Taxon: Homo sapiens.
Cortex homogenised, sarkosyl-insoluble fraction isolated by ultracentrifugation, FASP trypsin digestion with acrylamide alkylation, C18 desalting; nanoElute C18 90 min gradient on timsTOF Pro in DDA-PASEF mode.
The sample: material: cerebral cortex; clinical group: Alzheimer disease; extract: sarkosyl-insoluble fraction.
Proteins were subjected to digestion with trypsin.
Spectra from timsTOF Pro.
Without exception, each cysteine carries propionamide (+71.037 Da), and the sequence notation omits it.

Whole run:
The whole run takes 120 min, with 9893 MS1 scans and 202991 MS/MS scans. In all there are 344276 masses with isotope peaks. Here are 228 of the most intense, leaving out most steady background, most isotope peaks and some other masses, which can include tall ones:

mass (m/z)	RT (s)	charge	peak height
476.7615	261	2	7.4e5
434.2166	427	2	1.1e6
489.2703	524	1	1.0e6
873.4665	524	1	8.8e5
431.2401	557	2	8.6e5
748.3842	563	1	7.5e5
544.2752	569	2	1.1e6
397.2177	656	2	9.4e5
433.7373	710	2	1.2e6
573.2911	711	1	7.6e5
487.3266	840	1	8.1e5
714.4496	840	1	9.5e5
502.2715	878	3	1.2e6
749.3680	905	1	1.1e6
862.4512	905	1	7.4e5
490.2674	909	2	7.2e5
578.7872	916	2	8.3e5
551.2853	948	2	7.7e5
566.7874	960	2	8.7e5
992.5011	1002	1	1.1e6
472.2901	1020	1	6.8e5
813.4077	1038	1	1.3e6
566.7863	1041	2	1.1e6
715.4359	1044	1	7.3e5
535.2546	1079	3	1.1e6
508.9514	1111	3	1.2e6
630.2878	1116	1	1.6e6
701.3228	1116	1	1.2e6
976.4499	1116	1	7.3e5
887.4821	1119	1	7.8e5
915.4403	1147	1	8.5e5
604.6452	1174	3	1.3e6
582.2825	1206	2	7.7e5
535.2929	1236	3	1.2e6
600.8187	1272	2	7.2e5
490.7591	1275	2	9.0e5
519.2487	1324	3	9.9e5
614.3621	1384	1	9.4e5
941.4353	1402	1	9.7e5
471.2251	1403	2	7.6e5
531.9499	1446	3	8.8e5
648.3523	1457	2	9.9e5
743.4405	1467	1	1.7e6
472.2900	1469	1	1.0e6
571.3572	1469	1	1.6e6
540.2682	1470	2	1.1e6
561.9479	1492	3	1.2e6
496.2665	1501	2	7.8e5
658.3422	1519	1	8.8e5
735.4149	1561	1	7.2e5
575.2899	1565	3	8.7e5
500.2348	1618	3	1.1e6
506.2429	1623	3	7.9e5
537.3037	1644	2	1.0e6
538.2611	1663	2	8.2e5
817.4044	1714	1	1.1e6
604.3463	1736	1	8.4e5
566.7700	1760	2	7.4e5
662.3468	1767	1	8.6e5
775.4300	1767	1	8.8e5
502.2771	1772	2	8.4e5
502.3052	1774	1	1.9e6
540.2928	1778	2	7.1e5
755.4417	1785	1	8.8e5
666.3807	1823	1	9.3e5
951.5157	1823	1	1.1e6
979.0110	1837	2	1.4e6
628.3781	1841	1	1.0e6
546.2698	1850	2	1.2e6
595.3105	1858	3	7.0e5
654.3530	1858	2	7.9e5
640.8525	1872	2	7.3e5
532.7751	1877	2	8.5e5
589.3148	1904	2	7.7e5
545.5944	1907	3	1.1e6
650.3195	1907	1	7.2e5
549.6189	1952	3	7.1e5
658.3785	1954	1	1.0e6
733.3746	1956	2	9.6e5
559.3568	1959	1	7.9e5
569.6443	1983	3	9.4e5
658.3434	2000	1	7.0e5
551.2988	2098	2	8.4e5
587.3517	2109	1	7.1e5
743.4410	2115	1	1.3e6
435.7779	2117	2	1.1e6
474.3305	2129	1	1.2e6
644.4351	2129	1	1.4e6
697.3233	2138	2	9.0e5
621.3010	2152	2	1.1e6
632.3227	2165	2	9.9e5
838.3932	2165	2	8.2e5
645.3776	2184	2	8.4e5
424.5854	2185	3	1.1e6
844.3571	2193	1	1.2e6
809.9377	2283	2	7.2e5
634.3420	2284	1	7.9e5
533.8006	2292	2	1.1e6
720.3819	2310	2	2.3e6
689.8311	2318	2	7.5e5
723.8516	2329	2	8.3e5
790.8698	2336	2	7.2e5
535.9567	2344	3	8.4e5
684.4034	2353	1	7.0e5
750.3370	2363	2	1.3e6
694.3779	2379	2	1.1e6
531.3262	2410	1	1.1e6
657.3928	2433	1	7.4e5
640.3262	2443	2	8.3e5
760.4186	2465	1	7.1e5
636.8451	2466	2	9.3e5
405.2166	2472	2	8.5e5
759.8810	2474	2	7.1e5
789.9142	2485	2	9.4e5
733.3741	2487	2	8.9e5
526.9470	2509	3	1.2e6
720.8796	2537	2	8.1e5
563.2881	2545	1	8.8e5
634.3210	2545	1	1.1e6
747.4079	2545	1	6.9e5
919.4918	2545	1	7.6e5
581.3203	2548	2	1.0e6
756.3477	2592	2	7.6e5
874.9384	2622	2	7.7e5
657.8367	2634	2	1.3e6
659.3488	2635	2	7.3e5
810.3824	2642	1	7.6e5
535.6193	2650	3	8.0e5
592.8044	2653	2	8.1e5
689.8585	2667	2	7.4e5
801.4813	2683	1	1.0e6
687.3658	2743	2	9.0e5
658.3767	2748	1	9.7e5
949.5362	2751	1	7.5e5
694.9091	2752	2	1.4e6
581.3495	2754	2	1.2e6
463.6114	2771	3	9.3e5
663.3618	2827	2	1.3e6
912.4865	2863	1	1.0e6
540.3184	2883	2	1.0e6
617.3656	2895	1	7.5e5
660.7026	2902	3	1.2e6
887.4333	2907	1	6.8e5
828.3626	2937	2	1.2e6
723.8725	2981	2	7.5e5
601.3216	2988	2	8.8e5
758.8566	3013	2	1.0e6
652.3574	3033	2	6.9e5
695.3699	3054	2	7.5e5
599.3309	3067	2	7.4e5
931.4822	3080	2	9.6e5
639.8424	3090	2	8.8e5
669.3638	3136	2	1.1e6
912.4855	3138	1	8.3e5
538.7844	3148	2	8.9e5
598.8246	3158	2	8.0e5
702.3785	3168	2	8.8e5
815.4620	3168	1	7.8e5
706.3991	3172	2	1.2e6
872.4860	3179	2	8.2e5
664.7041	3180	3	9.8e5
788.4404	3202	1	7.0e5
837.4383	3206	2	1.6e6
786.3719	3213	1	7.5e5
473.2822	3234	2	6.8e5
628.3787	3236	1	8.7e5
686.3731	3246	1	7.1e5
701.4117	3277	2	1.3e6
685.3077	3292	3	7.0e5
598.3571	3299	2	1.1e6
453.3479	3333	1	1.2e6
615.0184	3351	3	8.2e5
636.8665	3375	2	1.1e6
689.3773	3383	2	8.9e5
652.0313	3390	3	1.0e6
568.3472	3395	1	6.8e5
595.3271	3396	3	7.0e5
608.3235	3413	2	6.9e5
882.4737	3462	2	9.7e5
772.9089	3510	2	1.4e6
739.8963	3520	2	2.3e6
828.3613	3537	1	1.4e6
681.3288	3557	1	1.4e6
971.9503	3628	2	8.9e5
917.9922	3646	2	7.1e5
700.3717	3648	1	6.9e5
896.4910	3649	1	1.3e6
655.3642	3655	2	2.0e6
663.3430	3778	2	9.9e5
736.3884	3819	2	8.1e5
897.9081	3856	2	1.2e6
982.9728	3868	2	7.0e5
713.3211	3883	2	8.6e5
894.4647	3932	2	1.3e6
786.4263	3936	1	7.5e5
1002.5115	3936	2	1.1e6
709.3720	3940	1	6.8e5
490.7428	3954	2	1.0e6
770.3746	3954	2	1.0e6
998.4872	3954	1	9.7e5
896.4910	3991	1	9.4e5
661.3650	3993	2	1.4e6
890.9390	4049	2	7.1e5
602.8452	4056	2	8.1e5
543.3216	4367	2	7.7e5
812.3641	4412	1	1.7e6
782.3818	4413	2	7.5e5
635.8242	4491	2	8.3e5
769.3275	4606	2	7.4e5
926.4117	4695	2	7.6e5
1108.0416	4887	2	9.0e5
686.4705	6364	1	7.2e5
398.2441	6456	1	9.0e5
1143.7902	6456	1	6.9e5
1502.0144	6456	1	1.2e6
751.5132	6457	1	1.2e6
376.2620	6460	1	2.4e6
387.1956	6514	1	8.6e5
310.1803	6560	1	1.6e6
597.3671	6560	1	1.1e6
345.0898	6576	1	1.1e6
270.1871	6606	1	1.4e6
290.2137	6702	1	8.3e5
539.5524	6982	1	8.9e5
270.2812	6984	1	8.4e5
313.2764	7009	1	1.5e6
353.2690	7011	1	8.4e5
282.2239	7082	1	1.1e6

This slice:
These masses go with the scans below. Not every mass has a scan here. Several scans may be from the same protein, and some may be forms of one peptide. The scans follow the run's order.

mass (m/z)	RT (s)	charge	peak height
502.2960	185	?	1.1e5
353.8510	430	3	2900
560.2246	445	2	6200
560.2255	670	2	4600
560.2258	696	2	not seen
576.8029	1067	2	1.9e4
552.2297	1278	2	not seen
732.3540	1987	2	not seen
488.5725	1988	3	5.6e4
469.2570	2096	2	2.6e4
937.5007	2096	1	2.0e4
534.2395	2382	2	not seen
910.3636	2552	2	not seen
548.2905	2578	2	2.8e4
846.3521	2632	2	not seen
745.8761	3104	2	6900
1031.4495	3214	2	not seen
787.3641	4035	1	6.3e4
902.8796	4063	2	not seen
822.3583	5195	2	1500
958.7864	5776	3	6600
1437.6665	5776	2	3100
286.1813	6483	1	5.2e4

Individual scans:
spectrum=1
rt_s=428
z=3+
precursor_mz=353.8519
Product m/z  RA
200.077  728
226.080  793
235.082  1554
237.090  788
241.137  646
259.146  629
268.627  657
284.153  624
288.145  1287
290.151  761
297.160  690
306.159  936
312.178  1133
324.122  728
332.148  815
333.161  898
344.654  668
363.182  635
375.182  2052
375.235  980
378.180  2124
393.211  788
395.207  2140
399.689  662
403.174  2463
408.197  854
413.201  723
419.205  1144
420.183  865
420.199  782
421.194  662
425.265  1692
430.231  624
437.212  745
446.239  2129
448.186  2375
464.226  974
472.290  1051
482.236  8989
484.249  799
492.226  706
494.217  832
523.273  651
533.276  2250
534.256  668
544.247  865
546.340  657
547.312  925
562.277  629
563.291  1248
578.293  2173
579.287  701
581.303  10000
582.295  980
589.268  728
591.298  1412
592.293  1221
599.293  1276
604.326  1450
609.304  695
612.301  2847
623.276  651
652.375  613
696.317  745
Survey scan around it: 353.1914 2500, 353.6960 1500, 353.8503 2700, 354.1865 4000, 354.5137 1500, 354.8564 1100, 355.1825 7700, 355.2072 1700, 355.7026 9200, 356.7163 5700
Top candidate: NQLQERDR at M+1
How sure: less likely
Other contenders: NLNHVSYGR (less likely)
Identified fragments under the best match:
mz,ion
446.239,y3
288.145,y4++
484.249,b4
226.080,b2-NH3
290.151,y2

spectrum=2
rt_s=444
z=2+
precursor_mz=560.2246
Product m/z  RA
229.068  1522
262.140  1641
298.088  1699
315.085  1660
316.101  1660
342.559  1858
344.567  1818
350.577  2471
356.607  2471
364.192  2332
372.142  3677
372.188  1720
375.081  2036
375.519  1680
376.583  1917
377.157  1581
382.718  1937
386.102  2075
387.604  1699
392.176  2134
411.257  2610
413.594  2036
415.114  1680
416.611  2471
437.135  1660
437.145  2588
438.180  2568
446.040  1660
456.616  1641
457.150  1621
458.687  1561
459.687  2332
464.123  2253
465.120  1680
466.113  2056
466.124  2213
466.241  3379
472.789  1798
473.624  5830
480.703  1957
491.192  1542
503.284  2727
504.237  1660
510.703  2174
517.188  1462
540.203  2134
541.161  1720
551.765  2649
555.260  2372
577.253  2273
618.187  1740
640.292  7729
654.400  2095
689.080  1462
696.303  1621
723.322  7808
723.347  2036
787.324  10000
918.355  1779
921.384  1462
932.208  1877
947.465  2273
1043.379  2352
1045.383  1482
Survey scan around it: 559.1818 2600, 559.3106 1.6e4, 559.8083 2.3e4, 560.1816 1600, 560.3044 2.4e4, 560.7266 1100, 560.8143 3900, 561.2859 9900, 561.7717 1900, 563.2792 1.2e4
Top candidate: SNMM[Oxidation]CQYR
How sure: almost certain
Identified fragments:
mz,ion
787.324,y5
723.322,y5-CH4SO
640.292,y4
466.241,y3
459.687,y6++
918.355,y6
316.101,b3-NH3

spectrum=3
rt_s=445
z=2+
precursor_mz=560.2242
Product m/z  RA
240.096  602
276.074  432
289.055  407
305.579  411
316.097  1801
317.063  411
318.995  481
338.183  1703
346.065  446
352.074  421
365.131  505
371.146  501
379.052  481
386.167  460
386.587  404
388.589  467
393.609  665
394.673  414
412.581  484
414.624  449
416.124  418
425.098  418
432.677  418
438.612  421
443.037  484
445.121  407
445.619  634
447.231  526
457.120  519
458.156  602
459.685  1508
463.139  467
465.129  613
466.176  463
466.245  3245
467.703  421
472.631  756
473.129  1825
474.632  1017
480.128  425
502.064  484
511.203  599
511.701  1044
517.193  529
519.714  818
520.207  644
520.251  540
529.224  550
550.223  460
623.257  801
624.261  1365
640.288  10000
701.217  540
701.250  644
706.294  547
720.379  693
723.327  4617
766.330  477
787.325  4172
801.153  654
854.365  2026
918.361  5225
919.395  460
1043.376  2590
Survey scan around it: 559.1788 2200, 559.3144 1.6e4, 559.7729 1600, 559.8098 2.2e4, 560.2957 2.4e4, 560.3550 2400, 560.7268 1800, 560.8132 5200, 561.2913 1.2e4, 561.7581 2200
The same precursor as scan 2 and at about the same time. Shared peaks include scan 2's y3, y4, y5, y6 and y6++.
Top candidate: SNMM[Oxidation]CQYR
How sure: almost certain
Identified fragments:
mz,ion
640.288,y4
918.361,y6
723.327,y5-CH4SO
787.325,y5
466.245,y3
854.365,y6-CH4SO
316.097,b3-NH3
338.183,y2
459.685,y6++
623.257,y4-NH3
466.176,internal CQY

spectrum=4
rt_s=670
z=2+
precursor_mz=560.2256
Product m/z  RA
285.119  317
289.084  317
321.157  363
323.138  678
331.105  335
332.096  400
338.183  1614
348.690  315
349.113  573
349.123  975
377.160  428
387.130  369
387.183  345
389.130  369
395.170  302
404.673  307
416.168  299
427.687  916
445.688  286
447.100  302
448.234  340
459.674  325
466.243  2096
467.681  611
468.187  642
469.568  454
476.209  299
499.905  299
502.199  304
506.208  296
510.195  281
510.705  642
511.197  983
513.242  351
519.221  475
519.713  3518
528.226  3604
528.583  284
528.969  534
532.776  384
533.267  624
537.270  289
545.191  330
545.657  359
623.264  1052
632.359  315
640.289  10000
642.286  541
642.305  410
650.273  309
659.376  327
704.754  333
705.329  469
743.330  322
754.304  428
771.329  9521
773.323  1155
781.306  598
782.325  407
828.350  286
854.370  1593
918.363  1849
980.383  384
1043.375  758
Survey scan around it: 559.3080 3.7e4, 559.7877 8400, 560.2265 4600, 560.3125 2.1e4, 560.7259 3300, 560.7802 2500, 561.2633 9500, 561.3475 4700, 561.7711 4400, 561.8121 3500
The same precursor as scan 2, but 4 min later. A modification may sit on another residue here, which would move the fragments between the two sites. Shared peaks include that scan's y3, y4 and y6.
Top candidate: SNM[Oxidation]MCQYR
How sure: almost certain
Identified fragments:
mz,ion
640.289,y4
771.329,y5
528.226,precursor-CH4SO++
466.243,y3
918.363,y6
338.183,y2
854.370,y6-CH4SO
623.264,y4-NH3
754.304,y5-NH3
332.096,b3-NH3
321.157,y2-NH3
448.234,y3-H2O
331.105,b3-H2O
285.119,b3-CH4SO

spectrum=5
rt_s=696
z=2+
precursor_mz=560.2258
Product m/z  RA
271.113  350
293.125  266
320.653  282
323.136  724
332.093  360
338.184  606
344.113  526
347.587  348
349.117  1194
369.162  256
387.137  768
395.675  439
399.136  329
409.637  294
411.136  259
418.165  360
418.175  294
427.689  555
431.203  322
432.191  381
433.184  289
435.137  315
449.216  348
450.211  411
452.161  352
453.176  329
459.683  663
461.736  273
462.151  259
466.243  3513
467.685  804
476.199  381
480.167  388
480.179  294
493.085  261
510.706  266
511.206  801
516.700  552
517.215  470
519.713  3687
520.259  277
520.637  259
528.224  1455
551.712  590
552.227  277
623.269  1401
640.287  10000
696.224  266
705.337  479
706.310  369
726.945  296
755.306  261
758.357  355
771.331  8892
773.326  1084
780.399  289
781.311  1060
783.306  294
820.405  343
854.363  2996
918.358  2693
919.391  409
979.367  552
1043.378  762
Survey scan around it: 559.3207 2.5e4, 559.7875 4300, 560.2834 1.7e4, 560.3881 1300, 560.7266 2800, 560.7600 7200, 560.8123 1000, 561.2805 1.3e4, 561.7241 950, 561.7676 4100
Same precursor as scan 4 and at about the same time. Shared peaks include that scan's y2, y3, y4, y5 and y6.
Top candidate: SNM[Oxidation]MCQYR
How sure: almost certain
Identified fragments:
mz,ion
640.287,y4
771.331,y5
466.243,y3
854.363,y6-CH4SO
918.358,y6
528.224,precursor-CH4SO++
623.269,y4-NH3
349.117,b3
459.683,y6++
338.184,y2
551.712,precursor-NH3++
427.689,y6-CH4SO++
516.700,y7++
480.167,b4
332.093,b3-NH3
452.161,a4
449.216,y3-NH3
320.653,y4++
462.151,b4-H2O

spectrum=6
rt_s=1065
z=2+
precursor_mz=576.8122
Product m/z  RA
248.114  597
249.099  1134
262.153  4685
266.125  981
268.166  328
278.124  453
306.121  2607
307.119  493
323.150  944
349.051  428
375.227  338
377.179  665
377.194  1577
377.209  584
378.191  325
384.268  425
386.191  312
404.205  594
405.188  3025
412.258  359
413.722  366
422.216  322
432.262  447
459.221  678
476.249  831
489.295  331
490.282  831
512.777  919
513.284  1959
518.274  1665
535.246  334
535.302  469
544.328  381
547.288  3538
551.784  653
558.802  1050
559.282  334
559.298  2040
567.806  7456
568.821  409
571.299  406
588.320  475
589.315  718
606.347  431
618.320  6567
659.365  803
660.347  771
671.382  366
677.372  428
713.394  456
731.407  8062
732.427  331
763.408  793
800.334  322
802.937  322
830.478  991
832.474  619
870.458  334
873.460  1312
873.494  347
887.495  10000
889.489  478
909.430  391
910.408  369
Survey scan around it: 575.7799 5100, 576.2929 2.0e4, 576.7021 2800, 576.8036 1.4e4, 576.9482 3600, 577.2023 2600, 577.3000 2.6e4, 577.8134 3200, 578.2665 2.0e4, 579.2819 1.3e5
Top candidate: QHGVIAAVDSR
How sure: almost certain
Identified fragments:
mz,ion
887.495,y9
731.407,y7
567.806,precursor-H2O++
618.320,y6
262.153,y2
547.288,y5
405.188,b4-NH3
306.121,b3-NH3
518.274,b5-NH3
873.460,b9-H2O
249.099,b2-NH3
830.478,y8
266.125,b2
323.150,b3
512.777,y10++
476.249,y4
659.365,b7-H2O
660.347,b7-NH3
589.315,b6-NH3
459.221,y4-NH3
377.179,y3
248.114,b2-H2O
404.205,b4-H2O
588.320,b6-H2O
535.302,b5
713.394,y7-H2O
606.347,b6
677.372,b7
870.458,y9-NH3
422.216,b4

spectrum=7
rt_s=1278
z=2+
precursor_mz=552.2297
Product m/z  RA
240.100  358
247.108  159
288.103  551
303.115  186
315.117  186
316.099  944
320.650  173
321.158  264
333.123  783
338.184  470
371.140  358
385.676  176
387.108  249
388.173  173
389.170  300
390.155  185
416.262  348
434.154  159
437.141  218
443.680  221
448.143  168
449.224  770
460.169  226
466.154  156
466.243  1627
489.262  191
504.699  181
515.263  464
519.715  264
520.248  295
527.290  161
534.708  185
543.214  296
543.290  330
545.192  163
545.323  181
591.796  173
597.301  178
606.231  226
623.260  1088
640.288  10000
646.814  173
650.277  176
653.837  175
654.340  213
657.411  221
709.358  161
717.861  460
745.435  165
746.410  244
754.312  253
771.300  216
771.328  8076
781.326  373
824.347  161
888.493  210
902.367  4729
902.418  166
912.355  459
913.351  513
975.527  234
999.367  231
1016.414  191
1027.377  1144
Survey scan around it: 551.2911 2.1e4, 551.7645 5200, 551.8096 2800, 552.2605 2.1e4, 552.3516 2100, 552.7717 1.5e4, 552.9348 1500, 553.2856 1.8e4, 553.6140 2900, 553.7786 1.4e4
Against scan 3, this peptide measures about 15.99 Da lighter. The peaks in common include scan 3's y2, y3 and y4. Shifted by that mass: scan 3's y5 to 771.328, y6 to 902.367.
Top candidate: SNMMCQYR
How sure: almost certain
Identified fragments:
mz,ion
640.288,y4
771.328,y5
902.367,y6
466.243,y3
623.260,y4-NH3
316.099,b3-NH3
333.123,b3
338.184,y2
543.214,precursor-H2O++
321.158,y2-NH3
754.312,y5-NH3
1016.414,y7
303.115,internal CQ
315.117,b3-H2O
320.650,y4++
434.154,internal MCQ

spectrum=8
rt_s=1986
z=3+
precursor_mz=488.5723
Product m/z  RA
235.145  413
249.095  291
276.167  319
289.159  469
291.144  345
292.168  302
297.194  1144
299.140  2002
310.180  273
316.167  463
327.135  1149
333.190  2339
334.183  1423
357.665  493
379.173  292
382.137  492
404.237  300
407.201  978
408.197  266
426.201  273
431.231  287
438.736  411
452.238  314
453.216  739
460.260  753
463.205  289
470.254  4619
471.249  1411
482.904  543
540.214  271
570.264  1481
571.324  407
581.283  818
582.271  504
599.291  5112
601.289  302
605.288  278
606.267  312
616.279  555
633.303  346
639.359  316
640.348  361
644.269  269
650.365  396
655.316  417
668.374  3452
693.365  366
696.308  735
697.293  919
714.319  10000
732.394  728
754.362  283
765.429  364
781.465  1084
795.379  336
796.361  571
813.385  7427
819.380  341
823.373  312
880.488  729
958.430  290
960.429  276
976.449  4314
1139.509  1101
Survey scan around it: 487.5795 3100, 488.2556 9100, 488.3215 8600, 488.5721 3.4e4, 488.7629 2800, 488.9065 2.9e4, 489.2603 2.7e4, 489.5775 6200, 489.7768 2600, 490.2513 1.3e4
Top candidate: GPGLYYVDEHGTR
How sure: almost certain
Identified fragments:
mz,ion
714.319,y6
813.385,y7
599.291,y5
470.254,y4
976.449,y8
333.190,y3
299.140,internal YY-CO
570.264,y9++
327.135,internal YY
1139.509,y9
407.201,y7++
697.293,y6-NH3
581.283,y5-H2O
453.216,y4-NH3
696.308,y6-H2O
796.361,y7-NH3
582.271,y5-NH3
357.665,y6++
382.137,internal DEH
316.167,y3-NH3
655.316,y11++
693.365,internal PGLYYV
633.303,b6-H2O
291.144,y5-H2O++
795.379,y7-H2O
276.167,y2
452.238,y4-H2O
958.430,y8-H2O
431.231,internal PGLY

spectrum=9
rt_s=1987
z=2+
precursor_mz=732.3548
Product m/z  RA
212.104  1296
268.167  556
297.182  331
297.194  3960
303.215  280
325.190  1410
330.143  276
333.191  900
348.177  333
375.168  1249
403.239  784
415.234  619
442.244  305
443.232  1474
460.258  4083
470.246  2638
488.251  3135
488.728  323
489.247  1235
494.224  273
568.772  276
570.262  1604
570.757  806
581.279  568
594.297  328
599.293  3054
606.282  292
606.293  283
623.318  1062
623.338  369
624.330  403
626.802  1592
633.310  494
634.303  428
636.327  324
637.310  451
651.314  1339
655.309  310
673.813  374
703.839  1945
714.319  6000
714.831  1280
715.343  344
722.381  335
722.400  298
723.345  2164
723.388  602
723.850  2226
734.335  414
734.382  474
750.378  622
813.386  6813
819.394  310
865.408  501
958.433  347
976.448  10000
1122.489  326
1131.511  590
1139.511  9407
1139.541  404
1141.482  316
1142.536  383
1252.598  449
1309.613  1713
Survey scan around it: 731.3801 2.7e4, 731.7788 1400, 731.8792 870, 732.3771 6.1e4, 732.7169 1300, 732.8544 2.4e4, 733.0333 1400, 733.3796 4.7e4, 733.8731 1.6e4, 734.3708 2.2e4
Same neutral mass as scan 8, in a different charge state and at about the same time. Shared peaks include scan 8's y4, y5, y6, y7, y8, y9, y9++ and y11++.
Top candidate: GPGLYYVDEHGTR
How sure: almost certain
Identified fragments:
mz,ion
976.448,y8
1139.511,y9
813.386,y7
714.319,y6
460.258,a5
297.194,a4
488.251,b5
599.293,y5
470.246,y4
723.850,precursor-H2O++ isotope
723.345,precursor-H2O++
703.839,y12++
1309.613,y11
570.262,y9++
626.802,y10++
325.190,b4
651.314,b6
212.104,b3
623.318,a6
333.191,y3
750.378,b7
1131.511,b10
581.279,y5-H2O
268.167,internal PGL
865.408,b8
633.310,b6-H2O
1252.598,y10
958.433,y8-H2O
594.297,internal PGLYY
1122.489,y9-NH3
488.728,y8++
655.309,y11++

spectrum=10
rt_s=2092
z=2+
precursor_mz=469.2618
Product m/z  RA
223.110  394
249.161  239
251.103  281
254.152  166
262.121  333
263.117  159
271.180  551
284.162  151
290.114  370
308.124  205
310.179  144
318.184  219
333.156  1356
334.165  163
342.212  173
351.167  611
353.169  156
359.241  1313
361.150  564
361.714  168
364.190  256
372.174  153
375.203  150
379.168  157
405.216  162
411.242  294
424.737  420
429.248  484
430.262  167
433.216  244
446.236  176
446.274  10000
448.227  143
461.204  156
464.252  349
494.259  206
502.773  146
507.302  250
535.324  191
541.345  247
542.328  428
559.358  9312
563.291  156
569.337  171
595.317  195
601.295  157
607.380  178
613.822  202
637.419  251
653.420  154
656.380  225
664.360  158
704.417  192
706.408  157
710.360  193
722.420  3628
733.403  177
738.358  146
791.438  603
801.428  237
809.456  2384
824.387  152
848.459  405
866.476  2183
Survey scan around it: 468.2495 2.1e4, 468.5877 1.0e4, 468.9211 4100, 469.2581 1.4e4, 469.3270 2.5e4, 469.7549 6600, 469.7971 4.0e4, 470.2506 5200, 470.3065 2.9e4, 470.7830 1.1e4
Top candidate: AGSYISALR
How sure: almost certain
Identified fragments:
mz,ion
446.274,y4
559.358,y5
722.420,y6
809.456,y7
866.476,y8
359.241,y3
791.438,y7-H2O
361.150,b4-H2O
271.180,y2-NH3
429.248,y4-NH3
542.328,y5-NH3
424.737,y8-H2O++
848.459,y8-H2O
223.110,internal SY-CO
290.114,internal GSY-H2O
251.103,internal SY
364.190,internal SYI
541.345,y5-H2O
308.124,internal GSY
704.417,y6-H2O
342.212,y3-NH3
361.714,y6++

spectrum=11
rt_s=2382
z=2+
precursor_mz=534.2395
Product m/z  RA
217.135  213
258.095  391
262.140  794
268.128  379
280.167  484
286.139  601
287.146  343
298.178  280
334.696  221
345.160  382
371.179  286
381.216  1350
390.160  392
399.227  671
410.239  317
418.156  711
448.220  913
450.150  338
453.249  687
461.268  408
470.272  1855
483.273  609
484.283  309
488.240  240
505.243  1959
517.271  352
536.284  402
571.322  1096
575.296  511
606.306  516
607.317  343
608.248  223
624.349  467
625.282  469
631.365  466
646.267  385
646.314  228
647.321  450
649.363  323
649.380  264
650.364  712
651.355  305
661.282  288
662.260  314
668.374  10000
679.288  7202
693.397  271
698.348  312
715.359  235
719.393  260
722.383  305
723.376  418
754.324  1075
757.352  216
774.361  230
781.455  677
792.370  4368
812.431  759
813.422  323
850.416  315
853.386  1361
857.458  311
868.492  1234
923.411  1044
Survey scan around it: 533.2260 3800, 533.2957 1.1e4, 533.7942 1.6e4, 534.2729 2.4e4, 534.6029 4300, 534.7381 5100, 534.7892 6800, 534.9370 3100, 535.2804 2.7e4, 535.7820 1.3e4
Top candidate: GSMICGWDK
How sure: almost certain
Identified fragments:
mz,ion
679.288,y5
792.370,y6
505.243,y4
923.411,y7
448.220,y3
262.140,y2
418.156,internal CGW
345.160,internal ICG
662.260,y5-NH3
661.282,y5-H2O
371.179,b4-H2O
774.361,y6-H2O

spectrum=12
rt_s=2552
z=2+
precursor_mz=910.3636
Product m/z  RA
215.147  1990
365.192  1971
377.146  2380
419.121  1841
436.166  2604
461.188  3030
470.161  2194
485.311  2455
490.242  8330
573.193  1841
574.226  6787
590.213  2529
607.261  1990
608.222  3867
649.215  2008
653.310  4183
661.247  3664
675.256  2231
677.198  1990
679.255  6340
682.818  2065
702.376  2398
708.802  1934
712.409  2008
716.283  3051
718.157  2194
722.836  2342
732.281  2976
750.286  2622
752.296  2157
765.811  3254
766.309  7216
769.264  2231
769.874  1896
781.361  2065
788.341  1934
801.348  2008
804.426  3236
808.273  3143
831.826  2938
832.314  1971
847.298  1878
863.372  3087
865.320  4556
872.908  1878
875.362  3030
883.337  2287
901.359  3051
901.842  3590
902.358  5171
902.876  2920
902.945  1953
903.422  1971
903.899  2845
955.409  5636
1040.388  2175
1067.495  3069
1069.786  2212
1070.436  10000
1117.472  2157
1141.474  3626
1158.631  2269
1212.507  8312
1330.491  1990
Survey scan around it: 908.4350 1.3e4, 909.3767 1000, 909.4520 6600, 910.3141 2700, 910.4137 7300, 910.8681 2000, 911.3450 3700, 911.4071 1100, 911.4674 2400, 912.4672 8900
Top candidate: GTMSGCAADCQYWER
How sure: almost certain
Identified fragments:
mz,ion
1070.436,y7
490.242,y3
1212.507,y9
679.255,b7
955.409,y6
865.320,b9
653.310,y4
608.222,b6
661.247,b7-H2O
1141.474,y8
901.842,precursor-NH3++
765.811,y12++
901.359,precursor-H2O++
732.281,b8-H2O
750.286,b8
590.213,b6-H2O
377.146,b4
781.361,y5
1330.491,b12
847.298,b9-H2O

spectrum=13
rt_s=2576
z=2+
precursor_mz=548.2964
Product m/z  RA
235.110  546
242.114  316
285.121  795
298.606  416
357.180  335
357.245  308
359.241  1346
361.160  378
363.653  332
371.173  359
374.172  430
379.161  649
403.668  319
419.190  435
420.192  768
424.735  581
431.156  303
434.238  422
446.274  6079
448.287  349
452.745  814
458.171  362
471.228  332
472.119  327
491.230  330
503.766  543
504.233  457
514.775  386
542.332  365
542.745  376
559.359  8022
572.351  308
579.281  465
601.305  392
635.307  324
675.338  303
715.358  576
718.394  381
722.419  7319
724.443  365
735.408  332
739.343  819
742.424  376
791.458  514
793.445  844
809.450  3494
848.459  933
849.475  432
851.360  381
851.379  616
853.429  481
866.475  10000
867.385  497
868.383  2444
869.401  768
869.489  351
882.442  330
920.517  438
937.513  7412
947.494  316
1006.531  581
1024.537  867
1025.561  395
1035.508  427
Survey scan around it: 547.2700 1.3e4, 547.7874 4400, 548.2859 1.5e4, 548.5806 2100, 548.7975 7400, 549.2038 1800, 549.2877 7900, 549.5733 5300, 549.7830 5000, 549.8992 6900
Against scan 10, the neutral mass is about 158.07 Da heavier. Shared peaks include scan 10's y3, y4, y5, y6, y7 and y8.
Top candidate: ASAGSYISALR
How sure: almost certain
Identified fragments:
mz,ion
866.475,y8
559.359,y5
937.513,y9
722.419,y6
446.274,y4
809.450,y7
359.241,y3
848.459,y8-H2O
1024.537,y10
379.161,internal AGSY
424.735,y8-H2O++
1006.531,y10-H2O
503.766,y10-H2O++
374.172,b5
542.332,y5-NH3

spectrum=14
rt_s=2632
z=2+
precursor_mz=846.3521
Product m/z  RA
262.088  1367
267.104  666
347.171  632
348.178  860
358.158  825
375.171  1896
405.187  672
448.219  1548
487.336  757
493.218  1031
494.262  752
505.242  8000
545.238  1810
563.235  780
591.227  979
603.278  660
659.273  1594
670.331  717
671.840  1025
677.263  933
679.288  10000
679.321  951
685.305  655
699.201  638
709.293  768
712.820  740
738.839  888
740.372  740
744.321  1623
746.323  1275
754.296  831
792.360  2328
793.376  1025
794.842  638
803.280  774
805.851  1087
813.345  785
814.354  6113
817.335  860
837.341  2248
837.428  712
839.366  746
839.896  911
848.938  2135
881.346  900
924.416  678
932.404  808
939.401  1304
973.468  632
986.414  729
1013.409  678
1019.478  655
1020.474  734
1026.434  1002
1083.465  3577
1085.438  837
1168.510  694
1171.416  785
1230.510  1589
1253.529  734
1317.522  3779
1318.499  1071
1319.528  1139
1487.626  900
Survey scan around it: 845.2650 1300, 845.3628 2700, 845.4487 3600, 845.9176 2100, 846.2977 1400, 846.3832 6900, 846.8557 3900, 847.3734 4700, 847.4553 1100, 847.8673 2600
Compared with scan 11, this peptide measures about 624.23 Da heavier. Recurring here: scan 11's y3, y4, y5 and y6.
Top candidate: GM[Oxidation]GLSM[Dioxidation]GSMICGWDK
How sure: about even
Other contenders: GM[Oxidation]GLSMGSM[Dioxidation]ICGWDK (less likely)
Identified fragments under the best match:
mz,ion
679.288,y5
505.242,y4
814.354,precursor-CH4SO++
1317.522,y11
792.360,y6
837.341,precursor-H2O++
375.171,b4
744.321,y13++
659.273,y11++
1230.510,y10
448.219,y3
262.088,b3
1487.626,y13
1013.409,b10

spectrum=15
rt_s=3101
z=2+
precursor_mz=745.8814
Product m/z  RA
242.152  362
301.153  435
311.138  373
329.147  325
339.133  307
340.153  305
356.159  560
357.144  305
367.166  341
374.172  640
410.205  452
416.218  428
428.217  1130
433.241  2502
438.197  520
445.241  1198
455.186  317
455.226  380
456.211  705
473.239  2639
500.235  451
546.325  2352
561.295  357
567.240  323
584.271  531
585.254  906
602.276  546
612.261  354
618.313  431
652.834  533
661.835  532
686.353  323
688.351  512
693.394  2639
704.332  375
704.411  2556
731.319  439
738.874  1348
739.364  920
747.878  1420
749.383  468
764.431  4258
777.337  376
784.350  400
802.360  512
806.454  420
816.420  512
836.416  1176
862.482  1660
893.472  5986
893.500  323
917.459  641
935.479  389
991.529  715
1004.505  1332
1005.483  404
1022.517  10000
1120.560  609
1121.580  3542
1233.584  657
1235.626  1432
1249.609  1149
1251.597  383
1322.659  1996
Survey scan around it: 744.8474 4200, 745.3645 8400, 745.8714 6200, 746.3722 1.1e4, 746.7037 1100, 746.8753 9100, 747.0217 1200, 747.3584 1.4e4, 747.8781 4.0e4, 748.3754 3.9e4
Top candidate: LQEEEGTPFTAIR
How sure: highly likely
Identified fragments:
mz,ion
704.411,y6
862.482,y8
1249.609,y11
991.529,y9
1120.560,y10
500.235,b4
242.152,b2
612.261,b5-NH3

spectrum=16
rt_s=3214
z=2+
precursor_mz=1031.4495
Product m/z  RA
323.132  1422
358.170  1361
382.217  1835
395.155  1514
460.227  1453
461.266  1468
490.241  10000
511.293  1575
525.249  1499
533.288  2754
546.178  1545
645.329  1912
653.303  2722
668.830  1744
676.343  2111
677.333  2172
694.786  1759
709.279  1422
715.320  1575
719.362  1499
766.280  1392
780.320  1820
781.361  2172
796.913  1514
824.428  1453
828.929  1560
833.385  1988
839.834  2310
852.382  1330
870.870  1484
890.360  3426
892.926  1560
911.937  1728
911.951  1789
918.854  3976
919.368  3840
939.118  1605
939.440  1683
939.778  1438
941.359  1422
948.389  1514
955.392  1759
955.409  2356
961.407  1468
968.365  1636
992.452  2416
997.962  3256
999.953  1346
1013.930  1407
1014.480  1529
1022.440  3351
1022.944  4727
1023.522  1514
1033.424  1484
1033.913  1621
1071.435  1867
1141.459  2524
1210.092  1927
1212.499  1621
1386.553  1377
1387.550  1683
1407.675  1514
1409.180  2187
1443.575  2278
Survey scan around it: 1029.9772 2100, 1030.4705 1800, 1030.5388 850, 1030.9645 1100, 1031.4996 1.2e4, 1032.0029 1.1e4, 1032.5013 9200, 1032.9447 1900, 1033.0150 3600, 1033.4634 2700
Compared with scan 12, the neutral mass is about 242.17 Da heavier. The peaks in common include that scan's y3, y4, y5, y6 and y9. Shifted by that mass: that scan's b8 to 992.452 (b10 here).
Top candidate: LLGTM[Oxidation]SGCAADCQYWER
How sure: almost certain
Identified fragments:
mz,ion
490.241,y3
1022.944,precursor-H2O++ isotope
1022.440,precursor-H2O++
653.303,y4
992.452,b10
955.409,y6
1443.575,y11
781.361,y5
1387.550,y10 isotope
1212.499,y9
1386.553,y10

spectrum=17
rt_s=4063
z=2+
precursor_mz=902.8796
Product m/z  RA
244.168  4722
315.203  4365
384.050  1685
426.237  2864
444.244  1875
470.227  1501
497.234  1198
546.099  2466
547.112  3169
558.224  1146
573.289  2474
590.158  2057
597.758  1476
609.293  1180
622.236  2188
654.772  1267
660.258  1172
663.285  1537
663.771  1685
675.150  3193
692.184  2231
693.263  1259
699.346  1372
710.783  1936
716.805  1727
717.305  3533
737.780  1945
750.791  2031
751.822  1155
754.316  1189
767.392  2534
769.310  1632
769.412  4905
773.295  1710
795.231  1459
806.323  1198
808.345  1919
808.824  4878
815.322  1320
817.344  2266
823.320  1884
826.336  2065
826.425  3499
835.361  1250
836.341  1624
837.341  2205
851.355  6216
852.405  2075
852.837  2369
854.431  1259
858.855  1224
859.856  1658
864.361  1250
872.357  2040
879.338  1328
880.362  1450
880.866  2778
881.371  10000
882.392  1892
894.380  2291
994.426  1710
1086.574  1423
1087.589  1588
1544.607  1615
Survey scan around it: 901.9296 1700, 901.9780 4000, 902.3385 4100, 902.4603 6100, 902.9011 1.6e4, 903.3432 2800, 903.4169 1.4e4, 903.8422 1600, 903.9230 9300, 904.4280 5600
Top candidate: AEEYEFLTPVEEAPK + an iron(III) ion in place of three protons (+52.911 Da) (site open)
How sure: highly likely
Identified fragments:
mz,ion
769.412,y7
244.168,y2
315.203,y3
675.150,b5
426.237,y4-H2O
573.289,y5
546.099,b4
894.380,precursor-NH3++
444.244,y4
858.855,y14-NH3++

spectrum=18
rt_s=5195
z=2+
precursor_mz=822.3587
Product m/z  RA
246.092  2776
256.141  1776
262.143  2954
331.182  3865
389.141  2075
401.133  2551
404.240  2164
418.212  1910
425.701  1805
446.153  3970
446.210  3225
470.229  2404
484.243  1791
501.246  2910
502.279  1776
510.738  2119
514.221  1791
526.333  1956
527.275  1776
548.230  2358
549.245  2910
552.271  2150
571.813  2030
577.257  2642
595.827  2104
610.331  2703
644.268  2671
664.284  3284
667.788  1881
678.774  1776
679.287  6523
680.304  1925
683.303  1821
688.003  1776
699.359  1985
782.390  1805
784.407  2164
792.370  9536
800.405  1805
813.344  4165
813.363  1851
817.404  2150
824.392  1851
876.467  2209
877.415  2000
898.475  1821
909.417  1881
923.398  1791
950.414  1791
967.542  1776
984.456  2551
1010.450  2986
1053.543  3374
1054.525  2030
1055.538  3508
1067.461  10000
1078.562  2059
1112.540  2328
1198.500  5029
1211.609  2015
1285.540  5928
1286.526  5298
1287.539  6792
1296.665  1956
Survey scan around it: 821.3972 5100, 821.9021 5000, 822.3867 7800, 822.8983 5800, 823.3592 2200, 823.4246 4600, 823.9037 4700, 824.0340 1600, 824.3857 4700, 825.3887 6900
Compared with scan 11, the neutral mass is about 576.24 Da heavier. Recurring here: scan 11's y2, y5, y6 and y7.
Top candidate: GMGLSMGSMICGWDK
How sure: almost certain
Identified fragments:
mz,ion
1067.461,y9
792.370,y6
679.287,y5
1285.540,y11
1198.500,y10
813.344,precursor-H2O++
446.210,b5
1010.450,y8
262.143,y2
246.092,b3
577.257,b6
418.212,a5
923.398,y7

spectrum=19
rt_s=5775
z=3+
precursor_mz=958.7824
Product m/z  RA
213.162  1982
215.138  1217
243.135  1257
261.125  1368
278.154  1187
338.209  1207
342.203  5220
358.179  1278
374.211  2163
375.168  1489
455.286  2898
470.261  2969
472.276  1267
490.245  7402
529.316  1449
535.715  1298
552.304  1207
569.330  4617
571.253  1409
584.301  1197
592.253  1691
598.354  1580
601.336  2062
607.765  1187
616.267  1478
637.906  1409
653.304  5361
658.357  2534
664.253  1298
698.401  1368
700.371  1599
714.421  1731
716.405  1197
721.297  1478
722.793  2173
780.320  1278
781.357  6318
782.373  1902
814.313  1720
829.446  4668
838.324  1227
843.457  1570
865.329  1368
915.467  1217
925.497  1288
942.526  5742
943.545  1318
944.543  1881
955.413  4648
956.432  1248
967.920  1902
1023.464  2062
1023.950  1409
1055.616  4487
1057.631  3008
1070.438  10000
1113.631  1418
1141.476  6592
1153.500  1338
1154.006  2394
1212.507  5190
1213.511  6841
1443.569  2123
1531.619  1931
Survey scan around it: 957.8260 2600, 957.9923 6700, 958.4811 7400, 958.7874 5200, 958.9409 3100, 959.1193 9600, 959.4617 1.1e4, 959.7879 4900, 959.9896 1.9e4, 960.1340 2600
Compared with scan 12, the neutral mass is about 1054.61 Da heavier. The peaks in common include that scan's y3, y4, y5, y6, y7, y8 and y9.
Top candidate: VIEINPYLLGTMSGCAADCQYWER
How sure: almost certain
Identified fragments:
mz,ion
1070.438,y7
490.245,y3
1213.511,y9 isotope
1141.476,y8
781.357,y5
942.526,b8
653.304,y4
342.203,b3
1212.507,y9
829.446,b7
955.413,y6
569.330,b5
1055.616,b9
470.261,internal IEIN
455.286,b4
1154.006,y19++ isotope
1443.569,y11
1023.464,y17++
213.162,b2
375.168,internal NPY
261.125,internal PY
1153.500,y19++
535.715,y7++
925.497,b8-NH3
243.135,internal IE
215.138,internal IE-CO
552.304,b5-NH3

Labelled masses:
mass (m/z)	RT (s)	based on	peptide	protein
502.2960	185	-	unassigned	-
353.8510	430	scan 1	NQLQERDR at M+1 (only a guess)	HOOK3, if the peptide is right
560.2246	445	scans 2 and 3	SNMM[Oxidation]CQYR	PSMB8
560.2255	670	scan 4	SNM[Oxidation]MCQYR	PSMB8
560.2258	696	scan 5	SNM[Oxidation]MCQYR	PSMB8
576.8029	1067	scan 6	QHGVIAAVDSR	PSMB8
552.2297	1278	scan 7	SNMMCQYR	PSMB8
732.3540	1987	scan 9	GPGLYYVDEHGTR	PSMB8
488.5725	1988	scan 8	GPGLYYVDEHGTR	PSMB8
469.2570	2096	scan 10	AGSYISALR	PSMB8
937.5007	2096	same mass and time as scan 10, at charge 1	AGSYISALR	PSMB8
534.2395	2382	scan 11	GSMICGWDK	PSMB8
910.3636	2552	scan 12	GTMSGCAADCQYWER	PSMB8
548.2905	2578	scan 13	ASAGSYISALR	PSMB8
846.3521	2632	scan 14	GM[Oxidation]GLSM[Dioxidation]GSMICGWDK (site uncertain)	PSMB8
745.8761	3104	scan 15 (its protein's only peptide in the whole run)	LQEEEGTPFTAIR	CDK14 (rests on one peptide)
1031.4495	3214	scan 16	LLGTM[Oxidation]SGCAADCQYWER	PSMB8
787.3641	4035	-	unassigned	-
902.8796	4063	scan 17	AEEYEFLTPVEEAPK plus an iron(III) ion in place of three protons (+52.911 Da), site not determined	ARHGDIA
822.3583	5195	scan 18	GMGLSMGSMICGWDK	PSMB8
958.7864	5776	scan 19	VIEINPYLLGTMSGCAADCQYWER	PSMB8
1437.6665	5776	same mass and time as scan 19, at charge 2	VIEINPYLLGTMSGCAADCQYWER	PSMB8
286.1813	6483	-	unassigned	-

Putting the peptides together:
- Scans 2, 3, 4, 5, 6, 7, 8, 9, 10, 11, 12, 13, 14, 16, 18 and 19: 10 peptides of Proteasome subunit beta type-8 (PSMB8, P28062). These scans cover residues 81-102, 106-129, 156-178 and 180-192 of its 276 residues.